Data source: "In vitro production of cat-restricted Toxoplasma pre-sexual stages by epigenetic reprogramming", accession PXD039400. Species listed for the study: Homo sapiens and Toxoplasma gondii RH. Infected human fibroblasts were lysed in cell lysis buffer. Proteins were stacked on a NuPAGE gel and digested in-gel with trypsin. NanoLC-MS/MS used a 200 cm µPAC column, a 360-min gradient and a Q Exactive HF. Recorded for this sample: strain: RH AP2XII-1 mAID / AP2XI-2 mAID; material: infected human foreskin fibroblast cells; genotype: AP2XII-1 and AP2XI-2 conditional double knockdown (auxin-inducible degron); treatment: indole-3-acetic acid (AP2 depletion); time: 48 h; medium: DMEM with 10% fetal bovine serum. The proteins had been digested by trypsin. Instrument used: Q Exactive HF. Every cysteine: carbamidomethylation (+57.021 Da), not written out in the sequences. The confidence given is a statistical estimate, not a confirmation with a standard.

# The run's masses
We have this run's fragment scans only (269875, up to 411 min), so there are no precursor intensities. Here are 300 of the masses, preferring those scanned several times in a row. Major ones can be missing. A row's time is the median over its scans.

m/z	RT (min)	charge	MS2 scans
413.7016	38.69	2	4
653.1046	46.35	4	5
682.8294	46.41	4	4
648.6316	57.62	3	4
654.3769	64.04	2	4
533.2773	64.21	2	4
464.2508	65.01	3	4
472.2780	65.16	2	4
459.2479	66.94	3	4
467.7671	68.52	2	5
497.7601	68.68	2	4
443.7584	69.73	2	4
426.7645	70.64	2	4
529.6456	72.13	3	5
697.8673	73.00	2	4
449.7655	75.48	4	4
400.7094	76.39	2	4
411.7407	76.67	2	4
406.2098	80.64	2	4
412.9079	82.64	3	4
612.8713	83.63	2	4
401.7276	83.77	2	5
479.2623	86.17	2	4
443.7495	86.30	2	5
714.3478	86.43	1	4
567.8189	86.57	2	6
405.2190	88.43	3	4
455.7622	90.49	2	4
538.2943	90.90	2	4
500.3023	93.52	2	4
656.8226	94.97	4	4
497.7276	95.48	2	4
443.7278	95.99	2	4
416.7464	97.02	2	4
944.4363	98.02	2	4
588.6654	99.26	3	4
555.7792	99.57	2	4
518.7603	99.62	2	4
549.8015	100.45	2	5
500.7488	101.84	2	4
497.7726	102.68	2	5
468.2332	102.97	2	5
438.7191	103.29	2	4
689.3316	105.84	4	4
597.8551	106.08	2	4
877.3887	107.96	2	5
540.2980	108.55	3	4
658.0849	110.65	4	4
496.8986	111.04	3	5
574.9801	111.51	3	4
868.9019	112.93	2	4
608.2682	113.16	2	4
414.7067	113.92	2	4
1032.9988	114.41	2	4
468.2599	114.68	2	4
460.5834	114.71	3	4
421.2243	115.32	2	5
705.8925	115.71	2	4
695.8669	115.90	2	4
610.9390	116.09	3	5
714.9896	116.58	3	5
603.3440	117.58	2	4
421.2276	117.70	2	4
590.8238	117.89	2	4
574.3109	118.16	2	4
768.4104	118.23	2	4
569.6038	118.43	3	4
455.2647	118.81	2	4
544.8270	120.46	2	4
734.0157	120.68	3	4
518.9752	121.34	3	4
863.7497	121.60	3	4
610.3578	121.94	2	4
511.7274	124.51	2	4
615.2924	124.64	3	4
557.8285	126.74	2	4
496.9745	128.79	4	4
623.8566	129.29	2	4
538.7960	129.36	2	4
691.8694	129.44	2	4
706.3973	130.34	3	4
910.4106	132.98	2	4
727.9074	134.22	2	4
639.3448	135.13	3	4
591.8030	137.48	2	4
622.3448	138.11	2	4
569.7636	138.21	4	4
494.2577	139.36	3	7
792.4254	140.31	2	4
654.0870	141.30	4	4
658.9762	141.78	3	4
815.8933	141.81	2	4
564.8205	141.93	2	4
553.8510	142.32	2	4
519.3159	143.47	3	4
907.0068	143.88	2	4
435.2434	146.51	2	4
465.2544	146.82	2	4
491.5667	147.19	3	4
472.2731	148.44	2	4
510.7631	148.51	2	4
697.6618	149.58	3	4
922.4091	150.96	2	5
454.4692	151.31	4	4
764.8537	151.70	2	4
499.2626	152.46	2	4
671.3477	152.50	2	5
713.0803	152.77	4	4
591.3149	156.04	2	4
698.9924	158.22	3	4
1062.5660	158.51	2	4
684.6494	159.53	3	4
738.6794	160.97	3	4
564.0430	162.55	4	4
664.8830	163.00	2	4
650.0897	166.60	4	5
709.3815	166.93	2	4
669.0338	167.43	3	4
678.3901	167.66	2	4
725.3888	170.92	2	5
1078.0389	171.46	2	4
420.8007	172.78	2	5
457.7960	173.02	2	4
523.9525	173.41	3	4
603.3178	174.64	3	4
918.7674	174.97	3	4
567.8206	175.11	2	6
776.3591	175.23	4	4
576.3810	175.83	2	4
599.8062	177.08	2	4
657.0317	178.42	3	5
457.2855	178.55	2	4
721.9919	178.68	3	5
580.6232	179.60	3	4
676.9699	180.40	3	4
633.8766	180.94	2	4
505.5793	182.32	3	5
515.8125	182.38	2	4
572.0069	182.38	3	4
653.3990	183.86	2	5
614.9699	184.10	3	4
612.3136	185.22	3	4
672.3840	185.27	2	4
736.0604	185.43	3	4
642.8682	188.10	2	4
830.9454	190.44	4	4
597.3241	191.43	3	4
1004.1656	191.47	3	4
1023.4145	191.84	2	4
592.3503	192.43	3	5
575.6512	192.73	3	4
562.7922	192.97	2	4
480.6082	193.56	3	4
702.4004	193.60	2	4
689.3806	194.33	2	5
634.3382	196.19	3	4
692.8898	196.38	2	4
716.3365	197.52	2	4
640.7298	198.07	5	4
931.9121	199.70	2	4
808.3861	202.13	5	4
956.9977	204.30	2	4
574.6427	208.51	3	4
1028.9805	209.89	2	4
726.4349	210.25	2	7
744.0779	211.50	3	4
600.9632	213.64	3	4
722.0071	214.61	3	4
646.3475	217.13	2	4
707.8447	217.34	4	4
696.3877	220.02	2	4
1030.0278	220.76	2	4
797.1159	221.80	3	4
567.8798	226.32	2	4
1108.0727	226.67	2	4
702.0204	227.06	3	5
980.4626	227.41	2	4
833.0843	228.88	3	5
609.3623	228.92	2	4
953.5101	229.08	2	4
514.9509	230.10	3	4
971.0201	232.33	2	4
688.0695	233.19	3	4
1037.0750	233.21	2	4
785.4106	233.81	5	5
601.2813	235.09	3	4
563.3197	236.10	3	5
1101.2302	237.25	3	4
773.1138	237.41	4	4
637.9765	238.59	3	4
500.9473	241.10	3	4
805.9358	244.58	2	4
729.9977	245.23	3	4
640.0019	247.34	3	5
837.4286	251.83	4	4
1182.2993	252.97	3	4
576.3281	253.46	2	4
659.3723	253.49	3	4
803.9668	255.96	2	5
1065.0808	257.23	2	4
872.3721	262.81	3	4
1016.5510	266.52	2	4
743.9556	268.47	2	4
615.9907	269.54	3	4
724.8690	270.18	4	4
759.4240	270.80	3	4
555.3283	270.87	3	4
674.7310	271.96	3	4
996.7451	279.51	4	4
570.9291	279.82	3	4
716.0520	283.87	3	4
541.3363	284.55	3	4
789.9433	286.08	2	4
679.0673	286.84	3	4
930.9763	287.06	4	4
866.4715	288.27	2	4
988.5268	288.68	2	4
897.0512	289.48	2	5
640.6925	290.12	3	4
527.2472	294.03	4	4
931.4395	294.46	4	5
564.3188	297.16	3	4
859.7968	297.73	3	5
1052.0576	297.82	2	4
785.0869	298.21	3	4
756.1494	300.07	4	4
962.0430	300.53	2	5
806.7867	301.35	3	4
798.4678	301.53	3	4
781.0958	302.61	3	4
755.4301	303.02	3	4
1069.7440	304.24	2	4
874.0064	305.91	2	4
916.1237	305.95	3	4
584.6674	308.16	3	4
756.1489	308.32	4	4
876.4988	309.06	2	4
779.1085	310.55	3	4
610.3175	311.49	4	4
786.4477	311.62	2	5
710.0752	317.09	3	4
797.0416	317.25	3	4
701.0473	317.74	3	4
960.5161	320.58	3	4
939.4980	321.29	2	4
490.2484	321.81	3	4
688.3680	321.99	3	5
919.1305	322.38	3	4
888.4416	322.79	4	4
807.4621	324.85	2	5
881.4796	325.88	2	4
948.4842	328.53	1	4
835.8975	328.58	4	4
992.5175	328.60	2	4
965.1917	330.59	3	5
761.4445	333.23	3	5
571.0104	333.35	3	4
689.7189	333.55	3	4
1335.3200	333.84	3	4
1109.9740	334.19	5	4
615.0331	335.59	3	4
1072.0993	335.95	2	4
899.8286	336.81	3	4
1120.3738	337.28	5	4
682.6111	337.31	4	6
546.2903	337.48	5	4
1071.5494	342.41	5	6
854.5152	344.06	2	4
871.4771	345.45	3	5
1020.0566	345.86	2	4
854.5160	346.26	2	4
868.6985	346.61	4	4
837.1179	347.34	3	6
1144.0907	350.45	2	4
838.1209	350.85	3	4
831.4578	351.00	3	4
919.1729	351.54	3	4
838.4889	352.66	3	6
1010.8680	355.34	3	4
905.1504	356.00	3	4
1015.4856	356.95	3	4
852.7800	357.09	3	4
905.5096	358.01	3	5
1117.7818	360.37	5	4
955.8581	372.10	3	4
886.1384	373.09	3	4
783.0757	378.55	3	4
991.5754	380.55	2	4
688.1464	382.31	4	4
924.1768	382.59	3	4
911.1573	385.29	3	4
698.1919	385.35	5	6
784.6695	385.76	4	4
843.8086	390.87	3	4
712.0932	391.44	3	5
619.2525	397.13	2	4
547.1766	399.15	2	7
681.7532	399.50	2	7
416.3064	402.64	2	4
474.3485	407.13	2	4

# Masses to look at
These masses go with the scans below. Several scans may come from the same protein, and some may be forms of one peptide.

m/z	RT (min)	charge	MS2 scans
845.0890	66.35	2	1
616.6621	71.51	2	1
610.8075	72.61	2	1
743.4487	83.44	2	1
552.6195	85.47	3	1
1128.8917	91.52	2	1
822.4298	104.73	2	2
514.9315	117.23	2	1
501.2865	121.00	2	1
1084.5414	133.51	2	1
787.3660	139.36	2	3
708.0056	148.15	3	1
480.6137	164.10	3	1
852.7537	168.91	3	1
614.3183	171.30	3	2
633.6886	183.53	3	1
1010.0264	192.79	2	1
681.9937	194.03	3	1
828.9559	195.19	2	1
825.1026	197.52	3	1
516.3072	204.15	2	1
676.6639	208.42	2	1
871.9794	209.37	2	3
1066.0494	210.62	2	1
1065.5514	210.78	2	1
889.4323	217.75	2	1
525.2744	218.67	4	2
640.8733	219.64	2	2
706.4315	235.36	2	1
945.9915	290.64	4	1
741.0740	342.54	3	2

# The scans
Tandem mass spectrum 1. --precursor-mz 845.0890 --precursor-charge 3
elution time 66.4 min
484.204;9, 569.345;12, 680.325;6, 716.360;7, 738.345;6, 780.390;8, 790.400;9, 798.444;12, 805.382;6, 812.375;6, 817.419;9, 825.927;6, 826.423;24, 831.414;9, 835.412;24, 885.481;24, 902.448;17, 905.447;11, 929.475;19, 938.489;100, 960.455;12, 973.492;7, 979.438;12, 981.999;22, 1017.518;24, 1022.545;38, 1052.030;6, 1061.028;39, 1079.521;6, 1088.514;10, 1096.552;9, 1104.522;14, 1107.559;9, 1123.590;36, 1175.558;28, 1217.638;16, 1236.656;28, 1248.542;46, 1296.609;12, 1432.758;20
Ion assignments:
- y5, 569.345
- y8 +AGT, 798.444
- y9 +S, 885.481
- y10 +H, 1022.545
- y11 +T, 1123.590
- y12 +L, 1236.656
- y15 2+ +SQQ, 790.400
- y16 2+ +A, 825.927
- y18 2+ +PQ, 938.489
- y19 2+ +S, 981.999
- y20 2+ +A, 1017.518
- y21 2+ +S, 1061.028
- y22 2+ +A, 1096.552
- y16-NH3 2+, 817.419
- y18-H2O 2+, 929.475
- y19-NH3 2+, 973.492
- y21-H2O 2+, 1052.030
- y16 2+ isotope, 826.423
Best hit: N[Deamidated]GPAASASPQASQQLTHSAGTPSLPR via the M+1 peak
Assignment confidence: 85%
Close rivals: another sequence or form - 15%
Source protein: AAA family protein (TGRH88_008460, A0A7J6KDK5, Toxoplasma gondii)

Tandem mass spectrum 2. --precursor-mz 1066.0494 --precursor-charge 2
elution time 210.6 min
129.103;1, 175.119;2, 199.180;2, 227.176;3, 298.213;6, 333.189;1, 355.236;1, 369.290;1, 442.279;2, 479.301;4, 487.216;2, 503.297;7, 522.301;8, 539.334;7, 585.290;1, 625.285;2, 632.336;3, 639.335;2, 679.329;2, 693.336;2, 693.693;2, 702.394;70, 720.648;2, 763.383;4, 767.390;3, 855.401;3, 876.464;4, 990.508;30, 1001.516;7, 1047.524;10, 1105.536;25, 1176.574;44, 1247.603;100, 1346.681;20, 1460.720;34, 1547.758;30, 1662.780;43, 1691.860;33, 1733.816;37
Ion assignments:
- y1 +R, 175.119
- y3 +SA, 333.189
- y5 +GL, 503.297
- y6 +E, 632.336
- y7 +M, 763.383
- y8 +L, 876.464
- y9 +N, 990.508
- y10 +D, 1105.536
- y11 +A, 1176.574
- y12 +A, 1247.603
- y13 +V, 1346.681
- y14 +N, 1460.720
- y15 +S, 1547.758
- y16 +D, 1662.780
- y17 +A, 1733.816
- b2 +IL, 227.176
- b3 +A, 298.213
- b8-NH3, 767.390
- a2, 199.180
- int. LAVA, 355.236
Best hit: ILAVADSNVAADNLMEGLSAR via the M+1 peak
Assignment confidence: 99%
Close rivals: none close
Source protein: AAA family protein (TGRH88_008460, A0A7J6KDK5, Toxoplasma gondii)

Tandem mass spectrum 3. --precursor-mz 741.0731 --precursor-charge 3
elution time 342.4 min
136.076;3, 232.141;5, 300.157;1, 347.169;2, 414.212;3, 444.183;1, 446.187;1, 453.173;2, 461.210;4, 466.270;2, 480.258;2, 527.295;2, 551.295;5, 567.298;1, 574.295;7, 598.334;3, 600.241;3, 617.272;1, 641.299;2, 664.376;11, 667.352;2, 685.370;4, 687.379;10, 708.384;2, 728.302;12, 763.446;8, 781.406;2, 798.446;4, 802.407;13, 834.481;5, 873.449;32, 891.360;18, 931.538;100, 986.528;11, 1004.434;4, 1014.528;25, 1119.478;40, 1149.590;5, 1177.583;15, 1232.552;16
Ion assignments:
- y4, 480.258
- y5 +A, 551.295
- y6 +L, 664.376
- y7 +V, 763.446
- y8 +A, 834.481
- y9 +P, 931.538
- y9 2+, 466.270
- b3 +LHY, 414.212
- b4 +L, 527.295
- b5 +A, 598.334
- b6 +S, 685.370
- b7 +L, 798.446
- b9 +TD, 1014.528
- b10 +Y, 1177.583
- b6-H2O, 667.352
- a9, 986.528
- a10, 1149.590
- immonium Y, 136.076
Best hit: LHYLASLTDYIPAVLATGFR
Assignment confidence: 99%
Close rivals: none close
Source protein: Sel-1 repeat domain-containing protein (BN1205_098750, B6K956, Toxoplasma gondii)

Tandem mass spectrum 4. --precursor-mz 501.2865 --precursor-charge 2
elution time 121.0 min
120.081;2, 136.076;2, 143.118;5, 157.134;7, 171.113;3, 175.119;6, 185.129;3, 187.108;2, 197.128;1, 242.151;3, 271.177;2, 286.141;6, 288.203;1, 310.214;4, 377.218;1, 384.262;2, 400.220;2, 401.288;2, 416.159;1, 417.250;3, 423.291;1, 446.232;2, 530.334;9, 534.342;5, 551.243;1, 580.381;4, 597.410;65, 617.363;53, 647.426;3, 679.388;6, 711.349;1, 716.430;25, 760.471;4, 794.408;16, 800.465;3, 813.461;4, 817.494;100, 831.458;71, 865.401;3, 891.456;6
Ion assignments:
- y1 +R, 175.119
- y3 +LE, 417.250
- y4 +L, 530.334
- y5 +S, 617.363
- y6 +V, 716.430
- y7 +D, 831.458
- b2 +GL, 171.113
- b3 +D, 286.141
- y3-NH3, 400.220
- a2, 143.118
- int. VS, 187.108
Best hit: GLDVSLLER
Assignment confidence: 95%
Close rivals: none close
Source protein: AAA family protein (TGRH88_008460, A0A7J6KDK5, Toxoplasma gondii)

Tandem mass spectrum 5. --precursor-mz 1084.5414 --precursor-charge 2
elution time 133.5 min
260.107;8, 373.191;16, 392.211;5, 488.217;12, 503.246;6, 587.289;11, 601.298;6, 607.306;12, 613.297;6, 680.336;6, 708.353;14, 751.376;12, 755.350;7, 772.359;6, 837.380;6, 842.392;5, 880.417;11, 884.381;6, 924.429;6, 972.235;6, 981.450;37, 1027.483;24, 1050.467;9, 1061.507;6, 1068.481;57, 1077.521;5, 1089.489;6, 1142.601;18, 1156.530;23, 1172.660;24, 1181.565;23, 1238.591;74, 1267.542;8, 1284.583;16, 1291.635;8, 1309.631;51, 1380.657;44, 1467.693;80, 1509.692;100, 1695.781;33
Ion assignments:
- y4, 392.211
- y6 +SQ, 607.306
- y7 +T, 708.353
- y9 +SE, 924.429
- y10 +G, 981.450
- y11 +S, 1068.481
- y12 +L, 1181.565
- y13 +G, 1238.591
- y14 +A, 1309.631
- y15 +A, 1380.657
- y16 +S, 1467.693
- y18 +DI, 1695.781
- b2 +VC, 260.107
- b3 +L, 373.191
- b5 +VD, 587.289
- y5-NH3, 503.246
- y11-H2O, 1050.467
- y14-H2O, 1291.635
- int. CLVD, 488.217
Best hit: VCLVDISAAGLSGSETSQGTSK via the M+1 peak
Assignment confidence: 99%
Close rivals: none close
Source protein: AAA family protein (TGRH88_008460, A0A7J6KDK5, Toxoplasma gondii)

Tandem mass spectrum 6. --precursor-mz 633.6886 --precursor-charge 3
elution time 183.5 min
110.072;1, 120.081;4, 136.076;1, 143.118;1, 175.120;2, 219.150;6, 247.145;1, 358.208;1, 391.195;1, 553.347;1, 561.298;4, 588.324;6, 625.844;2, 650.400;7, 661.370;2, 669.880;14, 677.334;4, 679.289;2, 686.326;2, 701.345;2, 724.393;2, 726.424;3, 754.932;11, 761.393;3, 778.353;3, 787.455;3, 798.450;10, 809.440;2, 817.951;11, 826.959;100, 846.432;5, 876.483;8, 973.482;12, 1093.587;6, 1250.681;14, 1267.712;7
Ion assignments:
- y1 +R, 175.120
- y4 +EQR, 588.324
- y10, 1267.712
- y11 2+ +A, 669.880
- y12 2+ +I, 726.424
- y13 2+ +G, 754.932
- y14 2+ +S, 798.450
- y15 2+ +G, 826.959
- y16 2+ +V, 876.483
- b2 +FV, 247.145
- b4 +GS, 391.195
- b6 +GI, 561.298
- y5-NH3, 686.326
- y10-NH3, 1250.681
- y10-NH3 2+, 625.844
- y11-NH3 2+, 661.370
- y15-H2O 2+, 817.951
- a2, 219.150
- immonium F, 120.081
Best hit: FVGSGIAPIQLLDEQRR
Assignment confidence: 99%
Close rivals: none close
Source protein: AAA family protein (TGRH88_008460, A0A7J6KDK5, Toxoplasma gondii)

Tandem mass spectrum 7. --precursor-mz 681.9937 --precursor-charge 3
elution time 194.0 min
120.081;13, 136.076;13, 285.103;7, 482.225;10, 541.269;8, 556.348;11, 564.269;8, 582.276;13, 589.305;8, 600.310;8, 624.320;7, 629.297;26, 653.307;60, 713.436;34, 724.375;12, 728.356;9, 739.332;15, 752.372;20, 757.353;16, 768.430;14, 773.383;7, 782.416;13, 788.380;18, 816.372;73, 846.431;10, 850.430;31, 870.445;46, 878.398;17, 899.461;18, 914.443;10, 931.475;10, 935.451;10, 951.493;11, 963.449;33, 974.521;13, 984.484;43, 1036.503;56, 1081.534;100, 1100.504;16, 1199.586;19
Ion assignments:
- y4, 482.225
- y5 +F, 629.297
- y6 +Q, 757.353
- y7 +L, 870.445
- y8 +N, 984.484
- y9 +P, 1081.534
- y9 2+, 541.269
- b2 +M[Oxidation]H, 285.103
- b5 +PSI, 582.276
- b6 +A, 653.307
- b7 +Y, 816.372
- b8 +F, 963.449
- y6-H2O, 739.332
- b5-H2O, 564.269
- b7-CH4SO, 752.372
- a7, 788.380
- a8, 935.451
- immonium F, 120.081
- immonium Y, 136.076
Best hit: M[Oxidation]HPSIAYFPNLQFYDGK
Assignment confidence: 99%
Close rivals: none close
Source protein: AAA family protein (TGRH88_008460, A0A7J6KDK5, Toxoplasma gondii)

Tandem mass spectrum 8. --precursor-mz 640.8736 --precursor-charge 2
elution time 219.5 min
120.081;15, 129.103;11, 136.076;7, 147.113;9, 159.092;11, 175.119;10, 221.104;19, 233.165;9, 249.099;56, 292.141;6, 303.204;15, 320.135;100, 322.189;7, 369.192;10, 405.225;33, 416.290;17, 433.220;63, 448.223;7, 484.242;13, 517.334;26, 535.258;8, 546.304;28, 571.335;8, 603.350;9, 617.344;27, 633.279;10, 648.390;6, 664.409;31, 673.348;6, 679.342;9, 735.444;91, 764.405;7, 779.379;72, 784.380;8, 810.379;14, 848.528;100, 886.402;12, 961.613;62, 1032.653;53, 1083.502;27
Ion assignments: nothing assigned
Best hit: unassigned

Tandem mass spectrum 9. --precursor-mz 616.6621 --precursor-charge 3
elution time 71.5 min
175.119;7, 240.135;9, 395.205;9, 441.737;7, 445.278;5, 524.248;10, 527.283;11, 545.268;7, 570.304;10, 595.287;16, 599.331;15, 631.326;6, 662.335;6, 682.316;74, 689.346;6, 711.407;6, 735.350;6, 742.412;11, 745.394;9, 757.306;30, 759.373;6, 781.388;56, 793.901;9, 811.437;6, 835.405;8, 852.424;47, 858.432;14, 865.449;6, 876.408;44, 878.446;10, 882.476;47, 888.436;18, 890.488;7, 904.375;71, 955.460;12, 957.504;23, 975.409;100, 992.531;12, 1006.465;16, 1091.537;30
Ion assignments:
- y1 +R, 175.119
- y3 +GY, 395.205
- y4 +E, 524.248
- y5 +A, 595.287
- y6 +S, 682.316
- y7 +V, 781.388
- y8 +A, 852.424
- b7, 811.437
- b8 +A, 882.476
- b8 2+, 441.737
- y8-NH3, 835.405
- b8-NH3, 865.449
Best hit: NQIKPTEAIAVSAEGYR via the M+1 peak
Assignment confidence: 99%
Close rivals: none close
Source protein: AAA family protein (TGRH88_008460, A0A7J6KDK5, Toxoplasma gondii)

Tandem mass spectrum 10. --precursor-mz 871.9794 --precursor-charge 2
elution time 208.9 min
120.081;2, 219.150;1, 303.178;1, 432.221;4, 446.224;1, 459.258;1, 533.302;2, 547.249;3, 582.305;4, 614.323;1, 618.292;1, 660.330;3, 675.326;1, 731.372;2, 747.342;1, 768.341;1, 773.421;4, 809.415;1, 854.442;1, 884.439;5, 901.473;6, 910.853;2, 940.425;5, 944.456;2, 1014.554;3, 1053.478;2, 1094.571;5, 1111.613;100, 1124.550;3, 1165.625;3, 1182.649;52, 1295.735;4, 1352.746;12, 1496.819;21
Ion assignments:
- y2 +QR, 303.178
- y3 +E, 432.221
- y4 +D, 547.249
- y5 +L, 660.330
- y6 +L, 773.421
- y7 +Q, 901.473
- y8 +I, 1014.554
- y9 +P, 1111.613
- y10 +A, 1182.649
- y11 +I, 1295.735
- y12 +G, 1352.746
- y14 +GS, 1496.819
- y7-NH3, 884.439
- y10-NH3, 1165.625
- b7-H2O, 614.323
- a2, 219.150
- immonium F, 120.081
Best hit: FVGSGIAPIQLLDEQR
Assignment confidence: 99%
Close rivals: none close
Source protein: AAA family protein (TGRH88_008460, A0A7J6KDK5, Toxoplasma gondii)

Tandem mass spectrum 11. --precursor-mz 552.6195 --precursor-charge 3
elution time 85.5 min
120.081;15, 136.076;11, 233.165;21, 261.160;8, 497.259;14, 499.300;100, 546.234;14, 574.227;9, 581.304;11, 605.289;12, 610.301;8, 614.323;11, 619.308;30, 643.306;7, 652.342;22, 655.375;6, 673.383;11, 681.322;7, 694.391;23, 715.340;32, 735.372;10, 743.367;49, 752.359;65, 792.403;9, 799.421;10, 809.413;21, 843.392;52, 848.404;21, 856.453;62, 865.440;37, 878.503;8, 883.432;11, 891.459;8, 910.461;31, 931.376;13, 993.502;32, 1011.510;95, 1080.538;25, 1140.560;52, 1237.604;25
Ion assignments:
- y4, 499.300
- y5 +D, 614.323
- y6 +E, 743.367
- y7 +I, 856.453
- y8 +H, 993.502
- y8 2+, 497.259
- y9 +S, 1080.538
- y12 2+ +ADY, 715.340
- immonium Y, 136.076
Best hit: LLADYSHIEDPVQR
Assignment confidence: 99%
Close rivals: none close
Source protein: Uncharacterized protein (BN1205_081500, B9QEW0, Toxoplasma gondii)

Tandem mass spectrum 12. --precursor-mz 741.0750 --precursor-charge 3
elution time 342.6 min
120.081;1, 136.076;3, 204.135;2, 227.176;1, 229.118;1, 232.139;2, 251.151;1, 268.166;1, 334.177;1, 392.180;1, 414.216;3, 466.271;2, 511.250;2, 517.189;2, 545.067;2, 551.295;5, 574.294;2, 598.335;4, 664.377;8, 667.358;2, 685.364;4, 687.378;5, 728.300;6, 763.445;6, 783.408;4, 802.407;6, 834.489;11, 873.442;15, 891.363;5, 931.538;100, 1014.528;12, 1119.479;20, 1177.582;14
Same precursor as scan 3 and at about the same time. The peaks in common include that scan's b9, b10, y5, y6, y7, y8, y9 and y9 2+.
Ion assignments:
- y5, 551.295
- y6 +L, 664.377
- y7 +V, 763.445
- y8 +A, 834.489
- y9 +P, 931.538
- y9 2+, 466.271
- b2 +LH, 251.151
- b3 +Y, 414.216
- b5 +LA, 598.335
- b6 +S, 685.364
- b9 +LTD, 1014.528
- b10 +Y, 1177.582
- b6-H2O, 667.358
- b6-H2O 2+, 334.177
- int. PAV, 268.166
- int. DYI, 392.180
- immonium F, 120.081
- immonium Y, 136.076
Best hit: LHYLASLTDYIPAVLATGFR
Assignment confidence: 99%
Close rivals: none close
Source protein: Sel-1 repeat domain-containing protein (BN1205_098750, B6K956, Toxoplasma gondii)

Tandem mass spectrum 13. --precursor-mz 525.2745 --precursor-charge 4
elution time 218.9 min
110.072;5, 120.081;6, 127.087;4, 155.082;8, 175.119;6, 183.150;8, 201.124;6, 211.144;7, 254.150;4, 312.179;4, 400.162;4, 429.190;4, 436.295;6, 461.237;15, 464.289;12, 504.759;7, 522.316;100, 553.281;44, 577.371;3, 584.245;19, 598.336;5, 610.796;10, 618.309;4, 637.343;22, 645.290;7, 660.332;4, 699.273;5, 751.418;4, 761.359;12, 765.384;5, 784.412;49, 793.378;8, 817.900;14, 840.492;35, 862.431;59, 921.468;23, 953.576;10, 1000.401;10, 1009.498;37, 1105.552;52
Ion assignments:
- y1 +R, 175.119
- y2 +H, 312.179
- y4 +PL, 522.316
- y5 +D, 637.343
- y6 +F, 784.412
- y7 +H, 921.468
- y7 2+, 461.237
- y8 2+ +S, 504.759
- y9 +P, 1105.552
- y9 2+, 553.281
- y10 2+ +D, 610.796
- y11 2+ +V, 660.332
- y13 2+ +SD, 761.359
- y14 2+ +L, 817.900
- b2 +GP, 155.082
- b3 +V, 254.150
- b5 +PL, 464.289
- b6 +L, 577.371
- a2, 127.087
- a5, 436.295
- int. PL-CO, 183.150
- int. PL, 211.144
- int. HFD, 400.162
- int. PSHFD, 584.245
- immonium H, 110.072
- immonium F, 120.081
Best hit: GPVPLLSDVDPSHFDPLHR
Assignment confidence: 99%
Close rivals: none close
Source protein: AAA family protein (TGRH88_008460, A0A7J6KDK5, Toxoplasma gondii)
Apparently also in the isolation window: LSLLHFPFEEAAAK/3 at m/z 524.96, with b2 201.124, y6 618.309, y7 765.384, y8 862.431, y9 1009.498

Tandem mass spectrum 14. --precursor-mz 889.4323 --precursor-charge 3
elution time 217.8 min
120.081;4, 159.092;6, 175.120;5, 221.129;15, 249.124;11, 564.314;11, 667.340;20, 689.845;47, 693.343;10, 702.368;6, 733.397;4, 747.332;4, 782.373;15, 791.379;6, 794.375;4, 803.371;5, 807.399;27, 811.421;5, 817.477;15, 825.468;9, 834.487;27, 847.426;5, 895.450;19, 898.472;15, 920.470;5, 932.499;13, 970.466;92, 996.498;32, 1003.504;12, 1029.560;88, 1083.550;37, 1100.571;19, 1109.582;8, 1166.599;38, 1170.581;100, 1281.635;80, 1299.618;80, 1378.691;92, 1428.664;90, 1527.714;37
Ion assignments:
- y1 +R, 175.120
- b8, 970.466
- b9 +I, 1083.550
- b10 +S, 1170.581
- immonium F, 120.081
Best hit: SLTM[Oxidation]HRMPISHSTSSYAFTPEIR via the M+1 peak
Assignment confidence: 20%
Close rivals: SLTMHRM[Oxidation]PISHSTSSYAFTPEIR via the M+1 peak - 10%; another sequence or form - 70%
Source protein: AAA family protein (TGRH88_008460, A0A7J6KDK5, Toxoplasma gondii), if the peptide is right

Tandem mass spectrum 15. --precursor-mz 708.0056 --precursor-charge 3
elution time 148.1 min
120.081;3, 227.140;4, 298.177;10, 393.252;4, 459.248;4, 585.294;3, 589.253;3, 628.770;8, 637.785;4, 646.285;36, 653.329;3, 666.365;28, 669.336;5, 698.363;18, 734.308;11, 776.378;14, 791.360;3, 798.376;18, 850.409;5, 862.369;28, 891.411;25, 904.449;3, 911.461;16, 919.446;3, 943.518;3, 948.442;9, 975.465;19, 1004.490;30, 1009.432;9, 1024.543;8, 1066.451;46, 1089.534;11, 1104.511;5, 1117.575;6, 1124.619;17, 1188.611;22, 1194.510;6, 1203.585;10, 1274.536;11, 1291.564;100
Ion assignments:
- y3 +FHR, 459.248
- y5 +CD, 734.308
- y6 +Q, 862.369
- y7 +F, 1009.432
- y8 +G, 1066.451
- y9 +Q, 1194.510
- y10 +P, 1291.564
- y10 2+, 646.285
- b7, 585.294
- y9-NH3 2+, 589.253
- y10-NH3, 1274.536
- b10-NH3, 911.461
- immonium F, 120.081
Best hit: AGGASQIFVPQGFQCDFHR
Assignment confidence: 90%
Close rivals: none close
Source protein: AAA family protein (TGRH88_008460, A0A7J6KDK5, Toxoplasma gondii)

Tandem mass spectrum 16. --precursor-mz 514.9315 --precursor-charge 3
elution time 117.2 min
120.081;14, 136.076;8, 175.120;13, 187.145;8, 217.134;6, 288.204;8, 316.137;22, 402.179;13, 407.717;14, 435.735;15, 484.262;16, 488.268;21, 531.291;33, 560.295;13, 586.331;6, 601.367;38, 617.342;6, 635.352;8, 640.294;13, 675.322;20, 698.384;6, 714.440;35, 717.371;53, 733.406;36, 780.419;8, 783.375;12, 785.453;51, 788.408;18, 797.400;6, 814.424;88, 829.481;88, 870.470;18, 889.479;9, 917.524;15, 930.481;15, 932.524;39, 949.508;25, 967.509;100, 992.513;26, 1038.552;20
Ion assignments:
- y1 +R, 175.120
- y4 +AWQ, 560.295
- y5 +D, 675.322
- y6 +I, 788.408
- b6, 640.294
Best hit: THVACAIIDAWQR via the M+2 peak
Assignment confidence: 90%
Close rivals: none close
Source protein: AAA family protein (TGRH88_008460, A0A7J6KDK5, Toxoplasma gondii)

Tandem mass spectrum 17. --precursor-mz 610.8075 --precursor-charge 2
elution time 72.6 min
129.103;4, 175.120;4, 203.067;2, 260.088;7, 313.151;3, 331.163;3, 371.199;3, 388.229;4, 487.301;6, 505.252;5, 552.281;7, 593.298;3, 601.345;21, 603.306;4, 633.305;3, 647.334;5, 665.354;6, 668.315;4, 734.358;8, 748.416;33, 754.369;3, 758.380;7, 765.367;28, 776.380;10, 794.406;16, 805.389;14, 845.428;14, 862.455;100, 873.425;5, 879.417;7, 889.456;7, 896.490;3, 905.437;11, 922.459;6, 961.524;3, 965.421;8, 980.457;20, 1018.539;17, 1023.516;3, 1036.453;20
Ion assignments:
- y1 +R, 175.120
- y3 +NV, 388.229
- y4 +V, 487.301
- y5 +N, 601.345
- y6 +F, 748.416
- y7 +N, 862.455
- y8 +V, 961.524
- y9 +G, 1018.539
- b2 +SD, 203.067
- b3 +G, 260.088
- y7-NH3, 845.428
Best hit: SDGVNFNVNVR
Assignment confidence: 99%
Close rivals: none close
Source protein: AAA family protein (TGRH88_008460, A0A7J6KDK5, Toxoplasma gondii)

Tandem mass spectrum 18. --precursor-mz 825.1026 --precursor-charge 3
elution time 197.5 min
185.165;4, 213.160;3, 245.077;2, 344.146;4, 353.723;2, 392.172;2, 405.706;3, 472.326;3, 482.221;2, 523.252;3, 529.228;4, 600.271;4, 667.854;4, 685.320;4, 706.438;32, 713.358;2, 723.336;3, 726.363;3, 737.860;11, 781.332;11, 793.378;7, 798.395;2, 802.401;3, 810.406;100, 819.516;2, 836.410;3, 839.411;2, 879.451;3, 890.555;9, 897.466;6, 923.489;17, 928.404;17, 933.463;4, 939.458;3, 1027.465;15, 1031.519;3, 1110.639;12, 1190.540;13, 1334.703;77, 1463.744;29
Ion assignments:
- y3 +GCR, 392.172
- y4 +H, 529.228
- y5 +A, 600.271
- y6 +L, 713.358
- y7 +P, 810.406
- y7 2+, 405.706
- y8 +I, 923.489
- y12, 1334.703
- y12 2+, 667.854
- y13 +E, 1463.744
- b2 +VI, 213.160
- b9, 897.466
- y7-NH3, 793.378
- b9-H2O, 879.451
- a2, 185.165
- int. DE, 245.077
Best hit: VIIDEGAQAIEPSNLIPLAHGCR
Assignment confidence: 90%
Close rivals: none close
Source protein: AAA family protein (TGRH88_008460, A0A7J6KDK5, Toxoplasma gondii)

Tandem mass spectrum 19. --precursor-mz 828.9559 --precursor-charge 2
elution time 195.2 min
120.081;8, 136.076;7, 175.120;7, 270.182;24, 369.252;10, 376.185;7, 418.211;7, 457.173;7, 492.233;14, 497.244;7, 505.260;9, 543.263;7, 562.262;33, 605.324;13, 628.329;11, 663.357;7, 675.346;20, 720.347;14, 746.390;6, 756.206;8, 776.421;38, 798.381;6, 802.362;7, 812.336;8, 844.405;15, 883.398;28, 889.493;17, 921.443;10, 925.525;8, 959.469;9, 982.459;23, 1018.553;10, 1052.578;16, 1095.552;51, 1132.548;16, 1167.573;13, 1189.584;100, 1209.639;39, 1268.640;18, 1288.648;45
Ion assignments:
- y3 +NDK, 376.185
- y4 +W, 562.262
- y5 +L, 675.346
- y7 +LT, 889.493
- y9 +DQ, 1132.548
- y10 +G, 1189.584
- y11 +V, 1288.648
- b3 +GVI, 270.182
- b4 +V, 369.252
Best hit: GVIVVGDQLTLWNDK
Assignment confidence: 99%
Close rivals: none close
Source protein: AAA family protein (TGRH88_008460, A0A7J6KDK5, Toxoplasma gondii)

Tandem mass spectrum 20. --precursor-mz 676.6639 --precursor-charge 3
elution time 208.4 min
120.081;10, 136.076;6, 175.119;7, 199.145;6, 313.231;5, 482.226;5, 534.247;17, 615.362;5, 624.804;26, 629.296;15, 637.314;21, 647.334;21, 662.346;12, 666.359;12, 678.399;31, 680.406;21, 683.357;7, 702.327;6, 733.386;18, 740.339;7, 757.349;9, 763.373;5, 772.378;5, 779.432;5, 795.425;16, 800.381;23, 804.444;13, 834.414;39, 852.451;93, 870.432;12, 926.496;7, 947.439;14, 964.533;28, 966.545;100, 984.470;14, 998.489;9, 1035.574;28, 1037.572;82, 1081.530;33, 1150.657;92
Relative to scan 7, the neutral mass is about 15.99 Da lighter. Recurring here: that scan's y4, y5, y6, y7, y8 and y9. Shifted by that mass: scan 7's b6 to 637.314, b7 to 800.381, b8 to 947.439.
Ion assignments:
- y4, 482.226
- y5 +F, 629.296
- y6 +Q, 757.349
- y7 +L, 870.432
- y8 +N, 984.470
- y9 +P, 1081.530
- b6, 637.314
- b7 +Y, 800.381
- b8 +F, 947.439
- y6-NH3, 740.339
- a7, 772.378
- immonium F, 120.081
- immonium Y, 136.076
Best hit: MHPSIAYFPNLQFYDGK
Assignment confidence: 99%
Close rivals: none close
Source protein: AAA family protein (TGRH88_008460, A0A7J6KDK5, Toxoplasma gondii)

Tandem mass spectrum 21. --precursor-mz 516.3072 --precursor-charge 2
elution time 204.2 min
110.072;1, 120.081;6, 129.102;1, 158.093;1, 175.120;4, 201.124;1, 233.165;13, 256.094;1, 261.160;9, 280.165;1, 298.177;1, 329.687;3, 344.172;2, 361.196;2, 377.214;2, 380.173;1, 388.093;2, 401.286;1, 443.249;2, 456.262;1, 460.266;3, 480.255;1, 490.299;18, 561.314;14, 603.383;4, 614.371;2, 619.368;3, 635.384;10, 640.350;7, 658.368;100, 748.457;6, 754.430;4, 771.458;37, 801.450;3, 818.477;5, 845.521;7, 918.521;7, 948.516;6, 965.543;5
Ion assignments:
- y1 +R, 175.120
- y2 +W, 361.196
- y3 +V, 460.266
- y4 +T, 561.314
- y5 +P, 658.368
- y5 2+, 329.687
- y6 +L, 771.458
- y7 +F, 918.521
- b2 +LF, 261.160
- y1-NH3, 158.093
- y2-NH3, 344.172
- y5-H2O, 640.350
- y6-NH3, 754.430
- a2, 233.165
- int. TV, 201.124
- int. PTV-H2O, 280.165
- int. PTV, 298.177
- immonium F, 120.081
Best hit: LFLPTVWR
Assignment confidence: 99%
Close rivals: none close
Source protein: AAA family protein (TGRH88_008460, A0A7J6KDK5, Toxoplasma gondii)

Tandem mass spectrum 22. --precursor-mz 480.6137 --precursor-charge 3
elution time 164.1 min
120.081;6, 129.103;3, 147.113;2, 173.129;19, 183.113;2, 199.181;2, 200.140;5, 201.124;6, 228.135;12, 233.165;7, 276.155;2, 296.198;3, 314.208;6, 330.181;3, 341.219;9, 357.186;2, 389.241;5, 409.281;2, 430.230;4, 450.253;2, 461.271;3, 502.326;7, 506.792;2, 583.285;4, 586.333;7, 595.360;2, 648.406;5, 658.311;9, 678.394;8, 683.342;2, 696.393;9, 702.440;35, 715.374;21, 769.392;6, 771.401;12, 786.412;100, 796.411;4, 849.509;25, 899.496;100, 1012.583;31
Ion assignments:
- y1 +K, 147.113
- y4 +PEG, 430.230
- y5 +R, 586.333
- y6 +E, 715.374
- y7 +A, 786.412
- y8 +L, 899.496
- y8 2+, 450.253
- y9 +L, 1012.583
- y9 2+, 506.792
- b2 +SL, 201.124
- b3 +L, 314.208
- y1-H2O, 129.103
- y7-NH3, 769.392
- b2-H2O, 183.113
- b3-H2O, 296.198
- a2, 173.129
- int. LN-CO, 200.140
- int. LN, 228.135
- int. LLN, 341.219
- int. AER, 357.186
Best hit: SLLNLLAERPEGK
Assignment confidence: 99%
Close rivals: none close
Source protein: AAA family protein (TGRH88_008460, A0A7J6KDK5, Toxoplasma gondii)

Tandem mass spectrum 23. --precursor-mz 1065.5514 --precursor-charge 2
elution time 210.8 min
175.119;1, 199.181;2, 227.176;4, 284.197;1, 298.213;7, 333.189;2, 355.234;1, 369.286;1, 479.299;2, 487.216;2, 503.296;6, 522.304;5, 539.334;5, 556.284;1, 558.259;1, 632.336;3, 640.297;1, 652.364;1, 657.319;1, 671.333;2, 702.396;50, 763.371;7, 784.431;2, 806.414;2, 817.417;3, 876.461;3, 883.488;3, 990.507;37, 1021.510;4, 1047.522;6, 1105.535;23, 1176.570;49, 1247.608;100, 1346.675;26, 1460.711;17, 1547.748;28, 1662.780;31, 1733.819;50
Ion assignments:
- y1 +R, 175.119
- y3 +SA, 333.189
- y5 +GL, 503.296
- y6 +E, 632.336
- y7 +M, 763.371
- y8 +L, 876.461
- y9 +N, 990.507
- y10 +D, 1105.535
- y11 +A, 1176.570
- y12 +A, 1247.608
- y13 +V, 1346.675
- y14 +N, 1460.711
- y15 +S, 1547.748
- y16 +D, 1662.780
- y17 +A, 1733.819
- b2 +IL, 227.176
- b3 +A, 298.213
- b9, 883.488
- b7-H2O, 652.364
- a2, 199.181
- int. LAV, 284.197
- int. LAVA, 355.234
Best hit: ILAVADSNVAADNLMEGLSAR
Assignment confidence: 99%
Close rivals: none close
Source protein: AAA family protein (TGRH88_008460, A0A7J6KDK5, Toxoplasma gondii)

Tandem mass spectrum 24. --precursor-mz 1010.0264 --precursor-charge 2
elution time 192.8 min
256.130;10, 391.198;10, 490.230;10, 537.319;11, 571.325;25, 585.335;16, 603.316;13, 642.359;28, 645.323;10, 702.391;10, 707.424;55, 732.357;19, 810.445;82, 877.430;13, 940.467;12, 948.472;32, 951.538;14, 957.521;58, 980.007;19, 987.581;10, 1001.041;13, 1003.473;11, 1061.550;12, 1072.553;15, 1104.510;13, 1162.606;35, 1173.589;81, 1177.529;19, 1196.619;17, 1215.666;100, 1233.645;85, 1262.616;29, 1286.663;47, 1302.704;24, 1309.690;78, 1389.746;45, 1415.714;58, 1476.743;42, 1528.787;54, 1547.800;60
Ion assignments:
- y5, 585.335
- y6 +G, 642.359
- y8 +PA, 810.445
- y9 +F, 957.521
- y10 +D, 1072.553
- y11 +T, 1173.589
- y12 +I, 1286.663
- y13 +E, 1415.714
- y14 +L, 1528.787
- b3 +SPA, 256.130
- b5 +YA, 490.230
- b6 +L, 603.316
- b7 +E, 732.357
- int. PAYALE, 645.323
Best hit: SPAYALEITDFPAGPNNLK via the M+1 peak
Assignment confidence: 99%
Close rivals: none close
Source protein: SAG-related sequence SRS47B (TGRH88_038790, A0A7J6JYY7, Toxoplasma gondii)

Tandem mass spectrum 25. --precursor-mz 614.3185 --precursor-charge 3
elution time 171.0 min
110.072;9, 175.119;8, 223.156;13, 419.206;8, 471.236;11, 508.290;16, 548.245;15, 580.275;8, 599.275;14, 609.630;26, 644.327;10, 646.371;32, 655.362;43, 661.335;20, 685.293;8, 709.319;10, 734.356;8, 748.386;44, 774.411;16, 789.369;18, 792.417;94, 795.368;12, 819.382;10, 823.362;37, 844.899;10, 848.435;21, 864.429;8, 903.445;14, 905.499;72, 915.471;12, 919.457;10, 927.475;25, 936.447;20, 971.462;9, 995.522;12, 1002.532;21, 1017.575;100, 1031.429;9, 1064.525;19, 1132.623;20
Ion assignments:
- y1 +R, 175.119
- y4 +YGI, 508.290
- y5 +F, 655.362
- y6 +H, 792.417
- y7 +L, 905.499
- y9 +NI, 1132.623
- b5, 580.275
- b6 +E, 709.319
- b7 +N, 823.362
- b8 +I, 936.447
- a2, 223.156
- a7, 795.368
- immonium H, 110.072
Best hit: HIVDDENILHFYGIR
Assignment confidence: 99%
Close rivals: none close
Source protein: AAA family protein (TGRH88_008460, A0A7J6KDK5, Toxoplasma gondii)

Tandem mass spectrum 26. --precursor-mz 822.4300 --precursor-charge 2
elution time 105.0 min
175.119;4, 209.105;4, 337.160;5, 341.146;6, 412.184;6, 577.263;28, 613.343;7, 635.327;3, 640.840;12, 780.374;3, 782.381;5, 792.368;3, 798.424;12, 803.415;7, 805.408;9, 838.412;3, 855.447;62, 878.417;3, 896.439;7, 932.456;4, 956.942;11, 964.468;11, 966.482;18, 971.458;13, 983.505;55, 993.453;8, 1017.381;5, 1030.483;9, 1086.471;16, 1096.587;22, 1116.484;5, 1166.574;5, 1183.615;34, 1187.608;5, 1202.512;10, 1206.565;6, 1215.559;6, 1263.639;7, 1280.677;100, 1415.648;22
Ion assignments:
- y1 +R, 175.119
- y6, 613.343
- y8 +GQ, 798.424
- y9 +G, 855.447
- y10 +Q, 983.505
- y11 +L, 1096.587
- y12 +S, 1183.615
- y13 +P, 1280.677
- y13 2+, 640.840
- y9-NH3, 838.412
- y10-NH3, 966.482
- y13-NH3, 1263.639
Best hit: YSLPSLQGGQGGNLPR
Assignment confidence: 99%
Close rivals: none close
Source protein: AAA family protein (TGRH88_008460, A0A7J6KDK5, Toxoplasma gondii)

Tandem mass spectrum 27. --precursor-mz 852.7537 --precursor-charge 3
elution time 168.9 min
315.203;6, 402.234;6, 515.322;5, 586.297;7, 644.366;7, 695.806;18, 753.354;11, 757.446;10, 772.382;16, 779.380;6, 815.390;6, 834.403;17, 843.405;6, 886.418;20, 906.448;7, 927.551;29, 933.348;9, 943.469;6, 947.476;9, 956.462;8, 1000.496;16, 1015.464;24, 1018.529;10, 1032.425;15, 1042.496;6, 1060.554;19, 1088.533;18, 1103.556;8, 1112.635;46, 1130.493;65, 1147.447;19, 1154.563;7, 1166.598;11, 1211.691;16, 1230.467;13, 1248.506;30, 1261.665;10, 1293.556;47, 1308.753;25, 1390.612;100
Ion assignments:
- y3 +PAK, 315.203
- y4 +S, 402.234
- y5 +L, 515.322
- y6 +E, 644.366
- y7 +L, 757.446
- y9 +GL, 927.551
- y11 +GQ, 1112.635
- y12 +V, 1211.691
- y13 +P, 1308.753
- y18 2+, 943.469
- y19 2+ +N, 1000.496
- b9, 933.348
- b10 +V, 1032.425
- b11 +D, 1147.447
- b12 +T, 1248.506
- y21-H2O 2+, 1088.533
- b12-H2O, 1230.467
Best hit: SGFAGHNM[Oxidation]DVDTPVGQGLLELSPAK
Assignment confidence: 99%
Close rivals: none close
Source protein: AAA family protein (TGRH88_008460, A0A7J6KDK5, Toxoplasma gondii)
Apparently also in the isolation window: ELAPYDENWFYTR/2 at m/z 852.39, with y4 586.297, y5 772.382, y6 886.418, y7 1015.464, y8 1130.493, y9 1293.556, y10 1390.612

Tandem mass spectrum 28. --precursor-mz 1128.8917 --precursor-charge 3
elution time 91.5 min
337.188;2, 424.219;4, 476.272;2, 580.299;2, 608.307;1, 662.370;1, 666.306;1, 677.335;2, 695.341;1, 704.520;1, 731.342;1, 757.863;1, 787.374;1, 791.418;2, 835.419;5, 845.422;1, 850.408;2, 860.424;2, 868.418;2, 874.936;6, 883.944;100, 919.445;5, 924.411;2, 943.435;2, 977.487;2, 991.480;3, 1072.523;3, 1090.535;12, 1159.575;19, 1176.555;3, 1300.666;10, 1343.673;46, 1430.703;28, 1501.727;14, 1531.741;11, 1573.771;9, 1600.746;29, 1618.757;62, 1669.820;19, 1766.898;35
Ion assignments:
- y4, 476.272
- y6 +SV, 662.370
- y7 +E, 791.418
- y9 +AE, 991.480
- y11 +PA, 1159.575
- y11 2+, 580.299
- y13 +PS, 1343.673
- y14 +S, 1430.703
- y15 +A, 1501.727
- y17 +PA, 1669.820
- y17 2+, 835.419
- y18 +P, 1766.898
- y18 2+, 883.944
- b7, 677.335
- b9 +PA, 845.422
- b12 +ASS, 1090.535
- b14 +PL, 1300.666
- b16 +CA, 1531.741
- b17 +S, 1618.757
- y18-H2O 2+, 874.936
- b12-H2O, 1072.523
- b16-NH3 2+, 757.863
- b17-H2O, 1600.746
- int. PPAA, 337.188
- int. PPAAS, 424.219
Best hit: AQAATPHPAASSPLCASPPAASPSPAAEESVSLEK
Assignment confidence: 90%
Close rivals: none close
Source protein: AAA family protein (TGRH88_008460, A0A7J6KDK5, Toxoplasma gondii)

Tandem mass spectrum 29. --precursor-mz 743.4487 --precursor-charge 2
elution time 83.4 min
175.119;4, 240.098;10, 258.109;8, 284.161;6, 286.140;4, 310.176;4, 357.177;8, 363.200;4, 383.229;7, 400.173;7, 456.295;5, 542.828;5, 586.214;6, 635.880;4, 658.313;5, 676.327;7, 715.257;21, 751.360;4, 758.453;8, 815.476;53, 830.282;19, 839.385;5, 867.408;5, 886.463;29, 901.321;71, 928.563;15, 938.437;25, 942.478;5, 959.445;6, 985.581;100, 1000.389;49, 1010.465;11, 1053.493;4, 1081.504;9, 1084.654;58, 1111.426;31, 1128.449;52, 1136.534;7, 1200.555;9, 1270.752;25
Ion assignments:
- y1 +R, 175.119
- y4 +PLA, 456.295
- y7 +SSK, 758.453
- y8 +G, 815.476
- y9 +I, 928.563
- y10 +G, 985.581
- y11 +V, 1084.654
- y11 2+, 542.828
- y13 +SV, 1270.752
- y13 2+, 635.880
- b3-H2O, 284.161
- b4-H2O, 383.229
Best hit: TLSVVGIGSSKPLAR via the M+1 peak
Assignment confidence: 99%
Close rivals: none close
Source protein: AAA family protein (TGRH88_008460, A0A7J6KDK5, Toxoplasma gondii)

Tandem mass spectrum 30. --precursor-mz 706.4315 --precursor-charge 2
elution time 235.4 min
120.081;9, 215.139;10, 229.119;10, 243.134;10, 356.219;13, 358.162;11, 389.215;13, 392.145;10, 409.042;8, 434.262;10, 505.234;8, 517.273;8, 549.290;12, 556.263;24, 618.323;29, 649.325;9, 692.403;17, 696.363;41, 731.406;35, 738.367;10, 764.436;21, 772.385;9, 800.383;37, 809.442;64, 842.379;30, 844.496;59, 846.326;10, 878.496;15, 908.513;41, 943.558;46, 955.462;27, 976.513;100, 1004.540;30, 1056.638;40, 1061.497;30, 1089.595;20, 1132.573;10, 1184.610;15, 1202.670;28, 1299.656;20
Ion assignments:
- y5, 389.215
- y6 +Q, 517.273
- y7 +T, 618.323
- y8 +L, 731.406
- y9 +L, 844.496
- y10 +V, 943.558
- y11 +L, 1056.638
- b2 +EI, 243.134
- b3 +I, 356.219
- a2, 215.139
Best hit: EIILVLLTQGGGAK
Assignment confidence: 99%
Close rivals: none close
Source protein: Uncharacterized protein (BN1205_081500, B9QEW0, Toxoplasma gondii)
Apparently also in the isolation window: IDEFVIFDSLSK/2 at m/z 706.87, with b2 229.119, b3 358.162, y4 434.262, b4 505.234, y5 549.290, y6 696.363, y7 809.442, y8 908.513, y11 1299.656

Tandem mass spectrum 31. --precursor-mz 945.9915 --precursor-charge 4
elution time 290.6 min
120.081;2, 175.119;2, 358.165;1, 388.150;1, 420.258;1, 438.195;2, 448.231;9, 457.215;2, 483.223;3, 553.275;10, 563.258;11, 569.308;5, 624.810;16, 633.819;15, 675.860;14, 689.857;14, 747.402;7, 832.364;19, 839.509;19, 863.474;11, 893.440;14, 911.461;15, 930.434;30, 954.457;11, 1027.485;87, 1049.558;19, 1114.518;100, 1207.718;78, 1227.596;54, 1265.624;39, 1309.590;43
Ion assignments:
- y7, 839.509
- y7 2+, 420.258
- y11, 1207.718
- b8, 930.434
- b11 +FTM, 1309.590
- immonium F, 120.081
Best hit: SQLTDRNDFTMPSPEIDLSDVVLPTGLPLTRPQK
Assignment confidence: 60%
Close rivals: another sequence or form - 40%
Source protein: AAA family protein (TGRH88_008460, A0A7J6KDK5, Toxoplasma gondii), if the peptide is right
Apparently also in the isolation window: QNVFIHTAPAEGLLLLSPVYDTYNR/3 at m/z 944.50, with y1 175.119, y4 553.275, y8 1027.485, y9 1114.518, y10 1227.596, b12 1265.624

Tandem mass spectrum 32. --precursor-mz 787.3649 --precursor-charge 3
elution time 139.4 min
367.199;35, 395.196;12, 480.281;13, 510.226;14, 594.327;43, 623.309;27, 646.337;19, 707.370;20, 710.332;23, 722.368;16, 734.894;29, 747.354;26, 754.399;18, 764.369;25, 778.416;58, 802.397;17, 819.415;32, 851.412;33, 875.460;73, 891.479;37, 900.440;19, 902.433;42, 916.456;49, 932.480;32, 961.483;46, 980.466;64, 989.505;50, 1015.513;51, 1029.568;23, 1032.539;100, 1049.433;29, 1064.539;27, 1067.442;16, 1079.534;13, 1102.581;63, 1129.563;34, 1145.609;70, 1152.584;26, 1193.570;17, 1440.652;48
Ion assignments:
- y7, 707.370
- y8 +A, 778.416
- y9 +L, 891.479
Best hit: AYKGEACADDSEATLADLGFGAK
Assignment confidence: 60%
Close rivals: another sequence or form - 40%
Source protein: SAG-related sequence SRS47B (TGRH88_038790, A0A7J6JYY7, Toxoplasma gondii), if the peptide is right

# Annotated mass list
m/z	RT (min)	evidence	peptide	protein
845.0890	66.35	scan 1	N[Deamidated]GPAASASPQASQQLTHSAGTPSLPR via the M+1 peak	AAA family protein (A0A7J6KDK5)
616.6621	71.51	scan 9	NQIKPTEAIAVSAEGYR via the M+1 peak	AAA family protein (A0A7J6KDK5)
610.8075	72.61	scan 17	SDGVNFNVNVR	AAA family protein (A0A7J6KDK5)
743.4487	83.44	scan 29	TLSVVGIGSSKPLAR via the M+1 peak	AAA family protein (A0A7J6KDK5)
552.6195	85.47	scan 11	LLADYSHIEDPVQR	Uncharacterized protein (B9QEW0)
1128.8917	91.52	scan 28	AQAATPHPAASSPLCASPPAASPSPAAEESVSLEK	AAA family protein (A0A7J6KDK5)
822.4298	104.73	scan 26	YSLPSLQGGQGGNLPR	AAA family protein (A0A7J6KDK5)
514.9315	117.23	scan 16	THVACAIIDAWQR via the M+2 peak	AAA family protein (A0A7J6KDK5)
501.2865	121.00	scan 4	GLDVSLLER	AAA family protein (A0A7J6KDK5)
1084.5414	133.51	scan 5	VCLVDISAAGLSGSETSQGTSK via the M+1 peak	AAA family protein (A0A7J6KDK5)
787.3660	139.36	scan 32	AYKGEACADDSEATLADLGFGAK (uncertain)	SAG-related sequence SRS47B (A0A7J6JYY7), if the peptide is right
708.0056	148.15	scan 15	AGGASQIFVPQGFQCDFHR	AAA family protein (A0A7J6KDK5)
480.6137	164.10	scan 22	SLLNLLAERPEGK	AAA family protein (A0A7J6KDK5)
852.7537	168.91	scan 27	SGFAGHNM[Oxidation]DVDTPVGQGLLELSPAK	AAA family protein (A0A7J6KDK5)
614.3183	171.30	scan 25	HIVDDENILHFYGIR	AAA family protein (A0A7J6KDK5)
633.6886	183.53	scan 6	FVGSGIAPIQLLDEQRR	AAA family protein (A0A7J6KDK5)
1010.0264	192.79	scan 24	SPAYALEITDFPAGPNNLK via the M+1 peak	SAG-related sequence SRS47B (A0A7J6JYY7)
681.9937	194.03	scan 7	M[Oxidation]HPSIAYFPNLQFYDGK	AAA family protein (A0A7J6KDK5)
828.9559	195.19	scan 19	GVIVVGDQLTLWNDK	AAA family protein (A0A7J6KDK5)
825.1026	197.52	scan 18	VIIDEGAQAIEPSNLIPLAHGCR	AAA family protein (A0A7J6KDK5)
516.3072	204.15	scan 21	LFLPTVWR	AAA family protein (A0A7J6KDK5)
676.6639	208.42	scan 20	MHPSIAYFPNLQFYDGK	AAA family protein (A0A7J6KDK5)
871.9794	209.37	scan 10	FVGSGIAPIQLLDEQR	AAA family protein (A0A7J6KDK5)
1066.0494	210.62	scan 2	ILAVADSNVAADNLMEGLSAR via the M+1 peak	AAA family protein (A0A7J6KDK5)
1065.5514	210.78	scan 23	ILAVADSNVAADNLMEGLSAR	AAA family protein (A0A7J6KDK5)
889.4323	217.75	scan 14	SLTM[Oxidation]HRMPISHSTSSYAFTPEIR via the M+1 peak (only a guess)	AAA family protein (A0A7J6KDK5), if the peptide is right
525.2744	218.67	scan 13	GPVPLLSDVDPSHFDPLHR	AAA family protein (A0A7J6KDK5)
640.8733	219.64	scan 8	not assigned	-
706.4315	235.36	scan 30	EIILVLLTQGGGAK	Uncharacterized protein (B9QEW0)
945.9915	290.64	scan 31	SQLTDRNDFTMPSPEIDLSDVVLPTGLPLTRPQK (uncertain)	AAA family protein (A0A7J6KDK5), if the peptide is right
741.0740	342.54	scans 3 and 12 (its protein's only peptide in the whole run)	LHYLASLTDYIPAVLATGFR	Sel-1 repeat domain-containing protein (B6K956) (rests on one peptide)

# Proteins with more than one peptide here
- Scans 1, 2, 4, 5, 6, 7, 9, 10, 13, 15, 16, 17, 18, 19, 20, 21, 22, 23, 25, 26, 27, 28 and 29: 21 peptides of AAA family protein (TGRH88_008460, A0A7J6KDK5, Toxoplasma gondii). These scans cover residues 217-277, 290-304, 516-532, 548-562, 589-601, 621-628, 814-824, 902-920, 1038-1050, 1057-1077, 1156-1178, 1202-1244, 1270-1291, 1395-1409, 1440-1455 and 1472-1515 of its 1538 residues. Scans 14 and 31 may belong here too.
- Scans 11 and 30: 2 peptides of Uncharacterized protein (BN1205_081500, B9QEW0, Toxoplasma gondii). These scans cover residues 303-330 of its 377 residues.